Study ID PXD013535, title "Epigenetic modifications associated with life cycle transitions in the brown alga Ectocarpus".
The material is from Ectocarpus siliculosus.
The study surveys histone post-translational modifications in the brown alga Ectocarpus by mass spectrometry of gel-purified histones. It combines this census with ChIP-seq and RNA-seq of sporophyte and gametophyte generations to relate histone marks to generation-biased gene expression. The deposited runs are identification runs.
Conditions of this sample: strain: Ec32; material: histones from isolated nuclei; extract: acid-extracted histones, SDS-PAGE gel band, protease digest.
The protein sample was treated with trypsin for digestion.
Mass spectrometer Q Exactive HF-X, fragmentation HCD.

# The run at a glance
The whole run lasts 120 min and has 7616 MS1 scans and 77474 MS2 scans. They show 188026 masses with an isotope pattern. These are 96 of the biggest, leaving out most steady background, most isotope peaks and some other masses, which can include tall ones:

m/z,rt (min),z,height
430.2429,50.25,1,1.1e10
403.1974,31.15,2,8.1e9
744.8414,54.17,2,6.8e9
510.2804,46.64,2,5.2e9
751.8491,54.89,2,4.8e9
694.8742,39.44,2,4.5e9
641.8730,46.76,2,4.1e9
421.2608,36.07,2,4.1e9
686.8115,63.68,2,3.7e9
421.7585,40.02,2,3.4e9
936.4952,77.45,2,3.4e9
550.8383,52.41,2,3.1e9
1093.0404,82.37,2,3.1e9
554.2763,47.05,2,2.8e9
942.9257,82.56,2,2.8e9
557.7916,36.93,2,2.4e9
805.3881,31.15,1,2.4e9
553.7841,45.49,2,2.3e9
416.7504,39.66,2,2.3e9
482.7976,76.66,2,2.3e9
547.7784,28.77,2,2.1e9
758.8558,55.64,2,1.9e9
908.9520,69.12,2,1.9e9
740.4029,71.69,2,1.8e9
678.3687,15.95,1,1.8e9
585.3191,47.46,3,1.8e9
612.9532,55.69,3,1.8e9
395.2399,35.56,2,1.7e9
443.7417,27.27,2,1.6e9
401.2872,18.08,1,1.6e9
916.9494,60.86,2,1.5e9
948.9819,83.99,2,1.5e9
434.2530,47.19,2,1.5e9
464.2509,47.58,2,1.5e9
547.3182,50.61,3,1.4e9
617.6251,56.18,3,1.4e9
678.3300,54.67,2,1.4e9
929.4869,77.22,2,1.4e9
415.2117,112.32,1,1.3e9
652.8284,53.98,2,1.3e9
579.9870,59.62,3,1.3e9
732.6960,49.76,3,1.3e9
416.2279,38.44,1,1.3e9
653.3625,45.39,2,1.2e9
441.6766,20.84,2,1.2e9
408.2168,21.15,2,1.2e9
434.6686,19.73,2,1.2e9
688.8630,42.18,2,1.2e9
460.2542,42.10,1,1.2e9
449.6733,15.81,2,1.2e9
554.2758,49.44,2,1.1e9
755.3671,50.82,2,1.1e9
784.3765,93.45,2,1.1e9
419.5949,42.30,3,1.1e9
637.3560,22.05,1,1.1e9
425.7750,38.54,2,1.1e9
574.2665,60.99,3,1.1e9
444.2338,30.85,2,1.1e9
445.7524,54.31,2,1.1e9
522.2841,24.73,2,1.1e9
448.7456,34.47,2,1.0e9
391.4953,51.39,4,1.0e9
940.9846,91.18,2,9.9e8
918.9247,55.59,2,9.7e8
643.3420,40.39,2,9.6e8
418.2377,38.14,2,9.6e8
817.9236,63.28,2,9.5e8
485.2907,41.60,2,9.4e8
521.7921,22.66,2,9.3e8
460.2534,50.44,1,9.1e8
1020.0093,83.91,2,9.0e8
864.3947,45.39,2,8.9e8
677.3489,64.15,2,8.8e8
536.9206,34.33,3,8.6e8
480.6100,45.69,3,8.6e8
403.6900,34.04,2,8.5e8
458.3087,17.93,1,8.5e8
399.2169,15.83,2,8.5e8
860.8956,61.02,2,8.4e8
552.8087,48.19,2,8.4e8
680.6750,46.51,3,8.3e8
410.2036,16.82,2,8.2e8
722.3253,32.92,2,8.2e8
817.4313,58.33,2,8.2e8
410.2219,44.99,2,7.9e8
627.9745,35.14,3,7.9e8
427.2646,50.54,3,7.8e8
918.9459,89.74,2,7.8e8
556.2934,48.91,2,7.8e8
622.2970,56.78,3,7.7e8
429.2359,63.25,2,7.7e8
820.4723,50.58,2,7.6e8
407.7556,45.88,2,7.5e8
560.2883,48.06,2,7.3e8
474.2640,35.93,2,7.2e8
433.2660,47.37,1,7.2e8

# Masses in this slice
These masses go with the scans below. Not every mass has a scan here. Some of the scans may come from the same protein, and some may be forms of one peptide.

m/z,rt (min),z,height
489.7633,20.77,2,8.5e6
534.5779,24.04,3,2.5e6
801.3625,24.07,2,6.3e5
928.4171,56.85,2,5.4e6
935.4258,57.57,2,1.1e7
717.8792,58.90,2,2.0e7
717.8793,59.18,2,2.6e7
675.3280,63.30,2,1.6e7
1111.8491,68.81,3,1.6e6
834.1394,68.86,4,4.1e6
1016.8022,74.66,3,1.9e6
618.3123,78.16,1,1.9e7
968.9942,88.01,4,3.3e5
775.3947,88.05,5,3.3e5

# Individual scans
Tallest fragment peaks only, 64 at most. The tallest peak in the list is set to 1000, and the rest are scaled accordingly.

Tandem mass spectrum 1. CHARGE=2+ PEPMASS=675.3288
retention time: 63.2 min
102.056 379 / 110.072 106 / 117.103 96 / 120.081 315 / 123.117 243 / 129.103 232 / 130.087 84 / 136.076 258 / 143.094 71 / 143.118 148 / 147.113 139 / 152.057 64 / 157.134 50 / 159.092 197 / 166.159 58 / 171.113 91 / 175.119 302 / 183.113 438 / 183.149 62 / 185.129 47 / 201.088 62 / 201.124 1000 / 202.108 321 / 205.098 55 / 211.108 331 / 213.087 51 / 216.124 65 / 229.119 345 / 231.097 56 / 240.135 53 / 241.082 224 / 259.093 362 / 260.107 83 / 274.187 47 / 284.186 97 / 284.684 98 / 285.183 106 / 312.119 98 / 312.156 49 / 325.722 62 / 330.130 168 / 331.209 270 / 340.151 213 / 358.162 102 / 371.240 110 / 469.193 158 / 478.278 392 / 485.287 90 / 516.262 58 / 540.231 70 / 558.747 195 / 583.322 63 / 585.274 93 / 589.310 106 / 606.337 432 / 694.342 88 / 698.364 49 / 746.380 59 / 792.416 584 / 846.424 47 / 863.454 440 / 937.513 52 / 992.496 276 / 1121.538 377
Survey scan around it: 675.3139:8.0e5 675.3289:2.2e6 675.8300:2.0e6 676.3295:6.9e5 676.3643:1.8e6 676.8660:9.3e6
Fragment assignments: y1 at 175.119, y2 at 274.187, y3 at 331.209, y4 at 478.278, y5 at 606.337, y6 at 792.416, y7 at 863.454, y8 at 992.496, y9 at 1121.538, b2 at 229.119, b3 at 358.162, y5-NH3 at 589.310, y7-NH3 at 846.424, b2-H2O at 211.108, b3-H2O at 340.151, b4-H2O at 469.193, b5-H2O at 540.231, a1 at 102.056, a2 at 201.124, EA internal at 201.088, FG internal at 205.098, EE-CO internal at 231.097, EE-H2O internal at 241.082, EE internal at 259.093, EEA-H2O internal at 312.119, EEA internal at 330.130, imm. F at 120.081, imm. W at 159.092
Plausible peptides:
* EVEEAWQFGVR (secure, 99%)
Source protein: Delta-aminolevulinic acid dehydratase (ALAD, D8LEC7)

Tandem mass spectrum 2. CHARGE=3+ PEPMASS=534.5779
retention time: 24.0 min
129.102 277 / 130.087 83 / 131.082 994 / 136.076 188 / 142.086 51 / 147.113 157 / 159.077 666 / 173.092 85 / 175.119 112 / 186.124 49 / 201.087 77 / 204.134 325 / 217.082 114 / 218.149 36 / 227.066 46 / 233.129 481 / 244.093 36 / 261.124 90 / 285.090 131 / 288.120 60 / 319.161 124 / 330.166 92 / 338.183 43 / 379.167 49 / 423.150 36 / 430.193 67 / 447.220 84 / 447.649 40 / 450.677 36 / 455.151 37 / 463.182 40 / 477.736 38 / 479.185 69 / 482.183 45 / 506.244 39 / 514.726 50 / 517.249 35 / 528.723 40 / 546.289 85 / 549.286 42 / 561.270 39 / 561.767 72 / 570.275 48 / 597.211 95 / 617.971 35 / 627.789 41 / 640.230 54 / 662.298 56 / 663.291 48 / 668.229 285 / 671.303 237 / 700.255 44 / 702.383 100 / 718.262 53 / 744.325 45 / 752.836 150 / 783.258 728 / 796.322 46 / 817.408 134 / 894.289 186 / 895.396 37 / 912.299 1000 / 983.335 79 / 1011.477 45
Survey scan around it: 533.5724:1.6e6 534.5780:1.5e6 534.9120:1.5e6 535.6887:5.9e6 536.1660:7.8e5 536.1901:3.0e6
Fragment assignments: y1 at 147.113, y2 at 204.134, y3 at 319.161, y4 at 447.220, y5 at 546.289, y7 at 702.383, y8 at 817.408, y9^2 at 477.736, y10 at 1011.477, y10^2 at 506.244, y11^2 at 570.275, y12^2 at 627.789, y13^2 at 671.303, y14^2 at 752.836, b2 at 261.124, b4 at 463.182, b8^2 at 450.677, b9^2 at 479.185, b10^2 at 528.723, y1-H2O at 129.102, y1-NH3 at 130.087, y2-H2O at 186.124, y4-NH3 at 430.193, y11-H2O^2 at 561.270, y11-NH3^2 at 561.767, y13-H2O^2 at 662.298, y14-NH3^2 at 744.325, a2 at 233.129, imm. Y at 136.076
Plausible peptides:
* PYSDQGHDGVVQDGK (secure, 99%)
Source protein: Delta-aminolevulinic acid dehydratase (ALAD, D8LEC7)

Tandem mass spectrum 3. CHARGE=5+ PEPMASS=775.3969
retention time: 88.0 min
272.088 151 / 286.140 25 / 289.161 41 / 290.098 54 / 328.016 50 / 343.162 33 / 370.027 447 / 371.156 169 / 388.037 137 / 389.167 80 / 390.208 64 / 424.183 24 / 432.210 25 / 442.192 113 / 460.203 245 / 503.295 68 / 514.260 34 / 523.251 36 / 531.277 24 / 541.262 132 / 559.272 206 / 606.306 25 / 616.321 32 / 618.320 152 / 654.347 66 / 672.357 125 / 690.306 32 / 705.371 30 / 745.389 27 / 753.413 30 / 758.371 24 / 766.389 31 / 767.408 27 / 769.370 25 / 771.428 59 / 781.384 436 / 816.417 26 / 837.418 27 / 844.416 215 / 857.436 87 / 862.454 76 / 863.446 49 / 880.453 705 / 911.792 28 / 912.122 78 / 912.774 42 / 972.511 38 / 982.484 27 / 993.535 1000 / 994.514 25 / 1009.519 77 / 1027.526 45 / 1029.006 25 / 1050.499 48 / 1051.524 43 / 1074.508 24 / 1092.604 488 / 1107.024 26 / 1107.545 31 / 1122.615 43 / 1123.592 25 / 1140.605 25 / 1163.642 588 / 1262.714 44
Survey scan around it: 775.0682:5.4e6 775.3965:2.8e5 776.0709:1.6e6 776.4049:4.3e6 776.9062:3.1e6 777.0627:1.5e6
Fragment assignments: y5 at 616.321, y7 at 844.416, y8 at 972.511, y17^2 at 1050.499, y18^2 at 1107.024, y21^3 at 857.436, y22^3 at 911.792, b3 at 343.162, b8 at 880.453, b9 at 1027.526, b9^2 at 514.260, b10 at 1140.605, b8-H2O at 862.454, b8-NH3 at 863.446, b9-H2O at 1009.519, b10-H2O at 1122.615, b10-NH3 at 1123.592, y22^3+i at 912.122
Plausible peptides:
* ENVVRPANFIYPLFIHEEDFEVEIKPMPGC[+57.0215]LR[+14.0157] (outside chance, 35%)
Source protein: Delta-aminolevulinic acid dehydratase (ALAD, D8LEC7), if the peptide is right

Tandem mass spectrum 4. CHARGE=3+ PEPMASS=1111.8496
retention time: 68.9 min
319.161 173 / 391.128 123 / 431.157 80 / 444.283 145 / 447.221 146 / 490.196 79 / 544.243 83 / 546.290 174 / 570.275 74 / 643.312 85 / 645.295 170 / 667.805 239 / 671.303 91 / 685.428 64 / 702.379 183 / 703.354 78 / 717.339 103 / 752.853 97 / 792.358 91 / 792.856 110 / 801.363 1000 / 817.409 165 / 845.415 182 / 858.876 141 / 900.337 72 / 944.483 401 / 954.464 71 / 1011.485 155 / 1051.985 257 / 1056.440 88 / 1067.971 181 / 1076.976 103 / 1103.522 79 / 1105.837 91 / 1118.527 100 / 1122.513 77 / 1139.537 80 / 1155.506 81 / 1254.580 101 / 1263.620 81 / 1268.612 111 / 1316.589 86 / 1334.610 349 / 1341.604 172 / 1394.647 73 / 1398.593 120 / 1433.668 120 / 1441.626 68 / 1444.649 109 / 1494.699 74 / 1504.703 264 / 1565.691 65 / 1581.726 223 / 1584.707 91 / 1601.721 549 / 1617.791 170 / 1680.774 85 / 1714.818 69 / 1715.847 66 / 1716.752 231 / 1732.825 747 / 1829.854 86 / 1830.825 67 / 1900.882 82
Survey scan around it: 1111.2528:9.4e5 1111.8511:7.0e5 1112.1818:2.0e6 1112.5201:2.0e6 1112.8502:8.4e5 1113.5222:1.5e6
Relative to scan 2, the neutral mass is about 1731.82 Da heavier. Recurring here: that scan's y3, y4, y5, y7, y8, y10, y11^2 and y13^2. Moved by the same mass, divided by the ion's charge: scan 2's b8^2 to 1316.589 (b23^2 here), b10^2 to 1394.647 (b25^2 here).
Fragment assignments: y3 at 319.161, y4 at 447.221, y5 at 546.290, y7 at 702.379, y8 at 817.409, y9 at 954.464, y10 at 1011.485, y11 at 1139.537, y11^2 at 570.275, y12 at 1254.580, y13 at 1341.604, y13^2 at 671.303, y15 at 1601.721, y15^2 at 801.363, y16 at 1716.752, y16^2 at 858.876, y18 at 1900.882, b5 at 645.295, b7 at 845.415, b8 at 944.483, b9 at 1118.527, b11 at 1334.610, b11^2 at 667.805, b12 at 1433.668, b12^2 at 717.339, b13 at 1504.703, b13^2 at 752.853, b14 at 1617.791, b15 at 1732.825, b16 at 1829.854, b23^2 at 1316.589, b25^2 at 1394.647, b28^2 at 1565.691, y11-NH3 at 1122.513, y15-NH3 at 1584.707, y15-H2O^2 at 792.358, y15-NH3^2 at 792.856, b15-H2O at 1714.818, precursor-H2O^3 at 1105.837, C[+71.0371]TD internal at 391.128, VC[+71.0371]TD internal at 490.196
Plausible peptides:
* ERFPDSIVC[+71.0371]TDVALDPYSDQGHDGVVQDGK (probable, 90%)
Source protein: Delta-aminolevulinic acid dehydratase (ALAD, D8LEC7)

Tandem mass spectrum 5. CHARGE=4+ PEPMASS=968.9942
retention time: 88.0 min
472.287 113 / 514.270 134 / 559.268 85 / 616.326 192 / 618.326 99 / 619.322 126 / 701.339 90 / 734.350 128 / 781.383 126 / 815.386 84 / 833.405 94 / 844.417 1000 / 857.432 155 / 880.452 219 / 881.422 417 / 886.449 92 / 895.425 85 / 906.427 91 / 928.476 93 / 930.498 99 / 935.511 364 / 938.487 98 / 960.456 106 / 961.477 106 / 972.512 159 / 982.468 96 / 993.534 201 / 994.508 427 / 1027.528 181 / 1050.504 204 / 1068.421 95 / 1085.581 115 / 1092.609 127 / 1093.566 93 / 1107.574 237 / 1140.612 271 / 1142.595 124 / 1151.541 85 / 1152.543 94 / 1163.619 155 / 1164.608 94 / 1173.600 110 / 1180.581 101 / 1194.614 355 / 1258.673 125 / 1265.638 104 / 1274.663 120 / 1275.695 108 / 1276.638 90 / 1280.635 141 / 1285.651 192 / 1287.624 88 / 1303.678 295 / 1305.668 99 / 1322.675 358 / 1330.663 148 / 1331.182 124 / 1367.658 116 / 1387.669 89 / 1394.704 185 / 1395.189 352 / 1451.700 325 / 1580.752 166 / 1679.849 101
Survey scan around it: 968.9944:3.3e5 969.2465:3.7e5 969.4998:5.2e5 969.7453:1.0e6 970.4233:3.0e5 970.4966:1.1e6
Fragment assignments: y5 at 616.326, y7 at 844.417, y8 at 972.512, y9 at 1085.581, y17^2 at 1050.504, y19^2 at 1180.581, y21^2 at 1285.651, y21^3 at 857.432, b8 at 880.452, b9 at 1027.528, b9^2 at 514.270, b10 at 1140.612, b11 at 1303.678, b19^2 at 1142.595, b21^2 at 1280.635, b23^2 at 1394.704, y21-H2O^2 at 1276.638
Plausible peptides:
* ENVVRPANFIYPLFIHEEDFEVEIKPMPGC[+57.0215]LR[+14.0157] (outside chance, 35%)
Source protein: Delta-aminolevulinic acid dehydratase (ALAD, D8LEC7), if the peptide is right

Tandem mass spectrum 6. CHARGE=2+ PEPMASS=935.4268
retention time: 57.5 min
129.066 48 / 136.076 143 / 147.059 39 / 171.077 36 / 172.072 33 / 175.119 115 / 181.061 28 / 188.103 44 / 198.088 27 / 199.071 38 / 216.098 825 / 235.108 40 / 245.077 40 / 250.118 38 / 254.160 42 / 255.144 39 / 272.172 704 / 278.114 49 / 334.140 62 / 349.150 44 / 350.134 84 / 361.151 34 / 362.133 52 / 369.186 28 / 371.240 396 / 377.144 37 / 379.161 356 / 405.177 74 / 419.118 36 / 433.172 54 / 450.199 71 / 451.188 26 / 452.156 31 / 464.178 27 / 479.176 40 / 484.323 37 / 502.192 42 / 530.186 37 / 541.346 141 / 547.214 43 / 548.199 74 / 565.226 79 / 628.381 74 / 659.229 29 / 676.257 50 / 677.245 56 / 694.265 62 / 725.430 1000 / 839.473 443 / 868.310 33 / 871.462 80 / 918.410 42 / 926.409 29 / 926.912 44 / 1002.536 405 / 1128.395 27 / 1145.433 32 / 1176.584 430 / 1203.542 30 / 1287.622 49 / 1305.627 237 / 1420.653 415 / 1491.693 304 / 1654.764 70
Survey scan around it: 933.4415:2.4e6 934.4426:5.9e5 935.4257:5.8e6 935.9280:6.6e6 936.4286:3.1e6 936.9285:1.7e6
Fragment assignments: y1 at 175.119, y2 at 272.172, y3 at 371.240, y4 at 484.323, y5 at 541.346, y6 at 628.381, y7 at 725.430, y8 at 839.473, y9 at 1002.536, y10 at 1176.584, y11 at 1305.627, y12 at 1420.653, y13 at 1491.693, y14 at 1654.764, b2 at 216.098, b3 at 379.161, b4 at 450.199, b5 at 565.226, b6 at 694.265, b7 at 868.310, y2-H2O at 254.160, y2-NH3 at 255.144, y11-H2O at 1287.622, b2-H2O at 198.088, b2-NH3 at 199.071, b3-H2O at 361.151, b3-NH3 at 362.133, b4-NH3 at 433.172, b5-H2O at 547.214, b5-NH3 at 548.199, b6-H2O at 676.257, b6-NH3 at 677.245, b9-NH3 at 1128.395, a2 at 188.103, precursor-NH3^2 at 926.912, YA internal at 235.108, DE internal at 245.077, NY-CO internal at 250.118, NY internal at 278.114, NYA internal at 349.150, YAD internal at 350.134, NYAD internal at 464.178, YADE internal at 479.176, imm. Y at 136.076
Plausible peptides:
* TNYADEC[+71.0371]YNPSGIVPR (probable, 90%)
Source protein: Delta-aminolevulinic acid dehydratase (ALAD, D8LEC7)

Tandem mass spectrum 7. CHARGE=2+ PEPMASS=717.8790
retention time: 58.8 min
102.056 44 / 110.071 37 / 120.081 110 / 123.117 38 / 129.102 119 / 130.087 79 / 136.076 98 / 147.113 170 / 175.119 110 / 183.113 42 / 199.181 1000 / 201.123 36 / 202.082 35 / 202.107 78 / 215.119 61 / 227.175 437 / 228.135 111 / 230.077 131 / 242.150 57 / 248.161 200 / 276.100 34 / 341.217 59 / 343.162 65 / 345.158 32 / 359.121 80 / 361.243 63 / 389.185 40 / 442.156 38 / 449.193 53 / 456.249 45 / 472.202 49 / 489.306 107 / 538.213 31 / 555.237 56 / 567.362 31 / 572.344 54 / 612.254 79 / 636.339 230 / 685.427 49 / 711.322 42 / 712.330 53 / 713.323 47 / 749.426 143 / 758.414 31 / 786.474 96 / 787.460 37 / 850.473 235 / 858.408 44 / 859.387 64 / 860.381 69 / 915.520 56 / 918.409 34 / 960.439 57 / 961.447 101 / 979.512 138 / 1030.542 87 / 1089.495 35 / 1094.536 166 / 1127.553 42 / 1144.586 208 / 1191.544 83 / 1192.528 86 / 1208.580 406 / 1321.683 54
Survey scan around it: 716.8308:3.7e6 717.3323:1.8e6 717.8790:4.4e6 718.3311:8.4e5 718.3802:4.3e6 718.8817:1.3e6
Fragment assignments: y1 at 147.113, y2 at 248.161, y3 at 361.243, y4 at 489.306, y5 at 636.339, y6 at 749.426, y7 at 850.473, y8 at 979.512, y9 at 1094.536, y10 at 1208.580, y11 at 1321.683, b2 at 227.175, b3 at 341.217, b4 at 456.249, y1-H2O at 129.102, y1-NH3 at 130.087, y5-CH4SO at 572.344, y6-CH4SO at 685.427, y7-CH4SO at 786.474, y8-CH4SO at 915.520, y9-CH4SO at 1030.542, y10-CH4SO at 1144.586, y10-NH3 at 1191.544, a2 at 199.181, ND-CO internal at 202.082, LN internal at 228.135, ND internal at 230.077, QL internal at 242.150, M[+15.9949]Q internal at 276.100, LND internal at 343.162, NDE internal at 359.121, IM[+15.9949]Q internal at 389.185, LNDE internal at 472.202, imm. E at 102.056
Plausible peptides:
* ILNDETIM[+15.9949]QLTK (secure, 99%)
Source protein: Delta-aminolevulinic acid dehydratase (ALAD, D8LEC7)

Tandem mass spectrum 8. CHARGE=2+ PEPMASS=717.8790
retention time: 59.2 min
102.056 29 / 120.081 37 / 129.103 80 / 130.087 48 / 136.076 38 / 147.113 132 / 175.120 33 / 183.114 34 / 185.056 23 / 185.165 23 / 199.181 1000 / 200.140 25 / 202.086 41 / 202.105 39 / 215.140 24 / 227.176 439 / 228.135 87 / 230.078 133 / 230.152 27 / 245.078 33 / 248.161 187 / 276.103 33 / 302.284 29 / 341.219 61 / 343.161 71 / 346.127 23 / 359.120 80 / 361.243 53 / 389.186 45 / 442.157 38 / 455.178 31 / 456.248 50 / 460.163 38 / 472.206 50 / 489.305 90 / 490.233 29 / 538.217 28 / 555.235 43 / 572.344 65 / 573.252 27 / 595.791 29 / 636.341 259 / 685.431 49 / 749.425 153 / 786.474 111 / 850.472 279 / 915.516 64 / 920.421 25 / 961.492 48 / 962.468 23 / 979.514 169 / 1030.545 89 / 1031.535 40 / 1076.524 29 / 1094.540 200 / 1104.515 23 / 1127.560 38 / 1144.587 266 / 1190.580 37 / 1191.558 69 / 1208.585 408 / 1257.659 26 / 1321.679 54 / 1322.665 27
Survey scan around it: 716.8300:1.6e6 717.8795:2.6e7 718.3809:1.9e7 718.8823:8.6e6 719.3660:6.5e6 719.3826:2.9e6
The same precursor as scan 7 and at about the same time. Recurring here: scan 7's y4, y5, y6, y7, y8, y9, y10 and y11.
Fragment assignments: y1 at 147.113, y2 at 248.161, y3 at 361.243, y4 at 489.305, y5 at 636.341, y6 at 749.425, y7 at 850.472, y8 at 979.514, y9 at 1094.540, y10 at 1208.585, y11 at 1321.679, b2 at 227.176, b3 at 341.219, b4 at 456.248, y1-H2O at 129.103, y1-NH3 at 130.087, y2-H2O at 230.152, y5-CH4SO at 572.344, y6-CH4SO at 685.431, y7-CH4SO at 786.474, y8-CH4SO at 915.516, y9-CH4SO at 1030.545, y9-H2O at 1076.524, y10-CH4SO at 1144.587, y10-H2O at 1190.580, y10-NH3 at 1191.558, y10-H2O^2 at 595.791, a2 at 199.181, LN-CO internal at 200.140, TI internal at 215.140, LN internal at 228.135, ND internal at 230.078, DE internal at 245.078, M[+15.9949]Q internal at 276.103, LND internal at 343.161, DET internal at 346.127, NDE internal at 359.120, IM[+15.9949]Q internal at 389.186, LNDE internal at 472.206, TIM[+15.9949]Q internal at 490.233, imm. E at 102.056
Plausible peptides:
* ILNDETIM[+15.9949]QLTK (secure, 99%)
Source protein: Delta-aminolevulinic acid dehydratase (ALAD, D8LEC7)

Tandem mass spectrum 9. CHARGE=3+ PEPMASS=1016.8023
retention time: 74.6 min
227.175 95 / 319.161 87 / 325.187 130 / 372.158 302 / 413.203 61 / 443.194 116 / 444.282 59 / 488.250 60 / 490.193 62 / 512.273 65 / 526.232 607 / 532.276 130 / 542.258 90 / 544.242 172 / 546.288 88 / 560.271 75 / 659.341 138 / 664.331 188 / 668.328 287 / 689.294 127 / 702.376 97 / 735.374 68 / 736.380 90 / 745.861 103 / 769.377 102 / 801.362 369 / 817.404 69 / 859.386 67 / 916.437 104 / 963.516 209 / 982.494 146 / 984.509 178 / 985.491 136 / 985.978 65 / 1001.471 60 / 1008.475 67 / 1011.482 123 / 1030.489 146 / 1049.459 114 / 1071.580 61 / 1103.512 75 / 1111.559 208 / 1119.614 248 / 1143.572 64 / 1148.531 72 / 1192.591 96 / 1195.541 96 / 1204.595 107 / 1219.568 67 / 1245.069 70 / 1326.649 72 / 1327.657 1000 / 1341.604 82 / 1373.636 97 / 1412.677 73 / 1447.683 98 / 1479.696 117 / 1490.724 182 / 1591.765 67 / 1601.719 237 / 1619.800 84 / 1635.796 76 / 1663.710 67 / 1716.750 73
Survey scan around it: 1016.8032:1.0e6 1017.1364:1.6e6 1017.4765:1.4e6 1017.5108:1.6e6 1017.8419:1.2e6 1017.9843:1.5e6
Fragment assignments: y3 at 319.161, y5 at 546.288, y7 at 702.376, y8 at 817.404, y10 at 1011.482, y13 at 1341.604, y15 at 1601.719, y15^2 at 801.362, y16 at 1716.750, y22^2 at 1195.541, y23^2 at 1245.069, b5 at 560.271, b6 at 659.341, b9 at 1049.459, b10 at 1148.531, b11 at 1219.568, b13 at 1447.683, b5-H2O at 542.258, a5 at 532.276, PDSI internal at 413.203, IVC[+71.0371]T internal at 488.250, VC[+71.0371]TD internal at 490.193, PDSIV internal at 512.273
Plausible peptides:
* FPDSIVC[+71.0371]TDVALDPYSDQGHDGVVQDGK (uncertain, 40%)
Source protein: Delta-aminolevulinic acid dehydratase (ALAD, D8LEC7), if the peptide is right

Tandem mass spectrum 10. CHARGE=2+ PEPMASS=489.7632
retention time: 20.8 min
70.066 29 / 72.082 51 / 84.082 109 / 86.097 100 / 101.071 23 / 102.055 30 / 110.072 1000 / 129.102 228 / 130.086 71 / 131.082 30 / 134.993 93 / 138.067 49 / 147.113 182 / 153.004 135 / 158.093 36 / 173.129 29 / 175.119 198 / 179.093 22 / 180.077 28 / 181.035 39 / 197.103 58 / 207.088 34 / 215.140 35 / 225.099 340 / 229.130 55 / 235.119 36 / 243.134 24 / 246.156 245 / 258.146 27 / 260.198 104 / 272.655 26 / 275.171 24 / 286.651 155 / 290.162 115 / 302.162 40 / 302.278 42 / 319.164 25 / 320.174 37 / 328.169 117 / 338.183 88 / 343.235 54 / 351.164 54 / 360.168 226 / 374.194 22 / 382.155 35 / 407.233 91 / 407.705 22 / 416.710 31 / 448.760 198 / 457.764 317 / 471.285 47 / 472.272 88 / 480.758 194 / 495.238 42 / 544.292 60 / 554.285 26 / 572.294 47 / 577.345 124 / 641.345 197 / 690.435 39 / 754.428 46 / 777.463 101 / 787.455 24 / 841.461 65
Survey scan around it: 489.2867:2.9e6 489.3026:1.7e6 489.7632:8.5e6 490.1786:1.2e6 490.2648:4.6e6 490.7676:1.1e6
Fragment assignments: y1 at 147.113, y2 at 260.198, y3 at 407.233, y4 at 544.292, y5 at 641.345, y6 at 754.428, y7 at 841.461, b2 at 225.099, b3 at 338.183, b5 at 572.294, b5^2 at 286.651, b6^2 at 360.168, b7^2 at 416.710, y1-H2O at 129.102, y1-NH3 at 130.086, y3-CH4SO at 343.235, y5-CH4SO at 577.345, y6-CH4SO at 690.435, y7-CH4SO at 777.463, b2-H2O at 207.088, b3-H2O at 320.174, b5-H2O at 554.285, b6-H2O^2 at 351.164, b7-H2O^2 at 407.705, a2 at 197.103, precursor-CH4SO^2 at 457.764, precursor-H2O^2 at 480.758, PH internal at 235.119, PHM[+15.9949] internal at 382.155, LPHM[+15.9949] internal at 495.238, imm. P at 70.066, imm. K-NH3 at 84.082, imm. L/I at 86.097, imm. H at 110.072
Plausible peptides:
* HSLPHM[+15.9949]LK (secure, 99%)
Source protein: Delta-aminolevulinic acid dehydratase (ALAD, D8LEC7)

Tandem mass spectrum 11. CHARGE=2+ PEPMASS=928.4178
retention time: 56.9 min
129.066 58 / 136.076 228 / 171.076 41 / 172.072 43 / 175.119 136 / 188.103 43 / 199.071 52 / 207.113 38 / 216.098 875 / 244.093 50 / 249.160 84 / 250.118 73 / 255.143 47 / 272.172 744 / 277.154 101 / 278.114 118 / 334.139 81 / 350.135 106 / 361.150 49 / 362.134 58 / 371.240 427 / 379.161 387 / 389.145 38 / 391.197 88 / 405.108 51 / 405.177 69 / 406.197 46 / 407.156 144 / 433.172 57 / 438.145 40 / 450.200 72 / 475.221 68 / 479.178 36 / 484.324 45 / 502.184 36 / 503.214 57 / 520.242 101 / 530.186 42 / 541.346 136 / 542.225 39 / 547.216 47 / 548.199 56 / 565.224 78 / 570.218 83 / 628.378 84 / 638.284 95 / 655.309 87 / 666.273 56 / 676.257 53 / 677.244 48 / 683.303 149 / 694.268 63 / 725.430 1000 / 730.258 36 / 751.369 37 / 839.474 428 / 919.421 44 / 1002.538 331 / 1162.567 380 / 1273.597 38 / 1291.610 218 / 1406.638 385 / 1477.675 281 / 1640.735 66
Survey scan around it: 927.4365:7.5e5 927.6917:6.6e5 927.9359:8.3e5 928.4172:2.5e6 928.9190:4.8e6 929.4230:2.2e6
Against scan 6, this peptide measures about 14.02 Da lighter. Shared peaks include that scan's y2, y3, y4, y5, y6, y7, y8 and y9. Shifted by that mass: that scan's y10 to 1162.567, y11 to 1291.610, y12 to 1406.638, y13 to 1477.675, y14 to 1640.735.
Fragment assignments: y1 at 175.119, y2 at 272.172, y3 at 371.240, y4 at 484.324, y5 at 541.346, y6 at 628.378, y7 at 725.430, y8 at 839.474, y9 at 1002.538, y10 at 1162.567, y11 at 1291.610, y12 at 1406.638, y13 at 1477.675, y14 at 1640.735, b2 at 216.098, b3 at 379.161, b4 at 450.200, b5 at 565.224, b6 at 694.268, y2-NH3 at 255.143, y11-H2O at 1273.597, b2-NH3 at 199.071, b3-H2O at 361.150, b3-NH3 at 362.134, b4-NH3 at 433.172, b5-H2O at 547.216, b5-NH3 at 548.199, b6-H2O at 676.257, b6-NH3 at 677.244, a2 at 188.103, a6 at 666.273, precursor-H2O^2 at 919.421, NY-CO internal at 250.118, NY internal at 278.114, YAD internal at 350.135, DEC[+57.0215] internal at 405.108, C[+57.0215]YN internal at 438.145, YADE internal at 479.178, imm. Y at 136.076
Plausible peptides:
* TNYADEC[+57.0215]YNPSGIVPR (secure, 99%)
Source protein: Delta-aminolevulinic acid dehydratase (ALAD, D8LEC7)

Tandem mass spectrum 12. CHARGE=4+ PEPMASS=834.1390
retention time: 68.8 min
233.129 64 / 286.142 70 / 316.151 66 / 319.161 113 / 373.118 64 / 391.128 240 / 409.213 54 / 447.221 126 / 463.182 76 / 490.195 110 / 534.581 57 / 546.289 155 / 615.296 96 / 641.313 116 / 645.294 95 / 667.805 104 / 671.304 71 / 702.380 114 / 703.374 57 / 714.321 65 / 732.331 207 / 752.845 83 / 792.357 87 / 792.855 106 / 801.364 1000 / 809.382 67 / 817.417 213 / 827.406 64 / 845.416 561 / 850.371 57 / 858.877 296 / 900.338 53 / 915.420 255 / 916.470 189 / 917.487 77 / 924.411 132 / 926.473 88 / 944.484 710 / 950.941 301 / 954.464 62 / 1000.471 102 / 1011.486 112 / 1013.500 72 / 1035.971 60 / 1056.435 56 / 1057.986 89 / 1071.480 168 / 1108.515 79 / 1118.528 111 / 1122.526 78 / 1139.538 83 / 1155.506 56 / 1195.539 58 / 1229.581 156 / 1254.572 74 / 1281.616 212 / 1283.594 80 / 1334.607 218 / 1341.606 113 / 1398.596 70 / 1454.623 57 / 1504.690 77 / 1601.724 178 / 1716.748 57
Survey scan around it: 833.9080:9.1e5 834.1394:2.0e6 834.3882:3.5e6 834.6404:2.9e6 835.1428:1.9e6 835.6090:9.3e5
The same neutral mass as scan 4, at another charge and at about the same time. The peaks in common include that scan's y11, y12, y13, y13^2, y15, y15^2, y16 and y16^2.
Fragment assignments: y3 at 319.161, y4 at 447.221, y5 at 546.289, y7 at 702.380, y9 at 954.464, y10 at 1011.486, y11 at 1139.538, y12 at 1254.572, y13 at 1341.606, y13^2 at 671.304, y15 at 1601.724, y15^2 at 801.364, y15^3 at 534.581, y16 at 1716.748, y16^2 at 858.877, y17^2 at 915.420, y18^2 at 950.941, y19^2 at 1000.471, y20^2 at 1057.986, y21^2 at 1108.515, y22^2 at 1195.539, b5 at 645.294, b6 at 732.331, b7 at 845.416, b8 at 944.484, b9 at 1118.528, b11 at 1334.607, b11^2 at 667.805, y11-NH3 at 1122.526, y15-H2O^2 at 792.357, y15-NH3^2 at 792.855, y16-NH3^2 at 850.371, b6-H2O at 714.321, b7-H2O at 827.406, b8-H2O at 926.473, a7 at 817.417, DVA internal at 286.142, DSI internal at 316.151, C[+71.0371]TD-H2O internal at 373.118, C[+71.0371]TD internal at 391.128, DPYS internal at 463.182, VC[+71.0371]TD internal at 490.195
Plausible peptides:
* ERFPDSIVC[+71.0371]TDVALDPYSDQGHDGVVQDGK (probable, 90%)
Source protein: Delta-aminolevulinic acid dehydratase (ALAD, D8LEC7)

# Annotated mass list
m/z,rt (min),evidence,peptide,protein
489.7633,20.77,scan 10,HSLPHM[+15.9949]LK,ALAD
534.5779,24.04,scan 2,PYSDQGHDGVVQDGK,ALAD
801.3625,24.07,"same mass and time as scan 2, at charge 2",PYSDQGHDGVVQDGK,ALAD
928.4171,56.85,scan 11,TNYADEC[+57.0215]YNPSGIVPR,ALAD
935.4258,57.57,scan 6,TNYADEC[+71.0371]YNPSGIVPR,ALAD
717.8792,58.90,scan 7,ILNDETIM[+15.9949]QLTK,ALAD
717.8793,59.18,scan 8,ILNDETIM[+15.9949]QLTK,ALAD
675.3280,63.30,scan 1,EVEEAWQFGVR,ALAD
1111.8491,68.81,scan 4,ERFPDSIVC[+71.0371]TDVALDPYSDQGHDGVVQDGK,ALAD
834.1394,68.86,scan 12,ERFPDSIVC[+71.0371]TDVALDPYSDQGHDGVVQDGK,ALAD
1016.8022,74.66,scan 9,FPDSIVC[+71.0371]TDVALDPYSDQGHDGVVQDGK (only a guess),"ALAD, if the peptide is right"
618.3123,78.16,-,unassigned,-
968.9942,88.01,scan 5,ENVVRPANFIYPLFIHEEDFEVEIKPMPGC[+57.0215]LR[+14.0157] (only a guess),"ALAD, if the peptide is right"
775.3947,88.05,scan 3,ENVVRPANFIYPLFIHEEDFEVEIKPMPGC[+57.0215]LR[+14.0157] (only a guess),"ALAD, if the peptide is right"

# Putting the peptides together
- Scans 1, 2, 4, 6, 7, 8, 10, 11 and 12: 6 peptides of Delta-aminolevulinic acid dehydratase (ALAD, D8LEC7). These scans cover residues 138-156, 170-185 and 192-233 of its 412 residues. Scans 3, 5 and 9 may belong here too.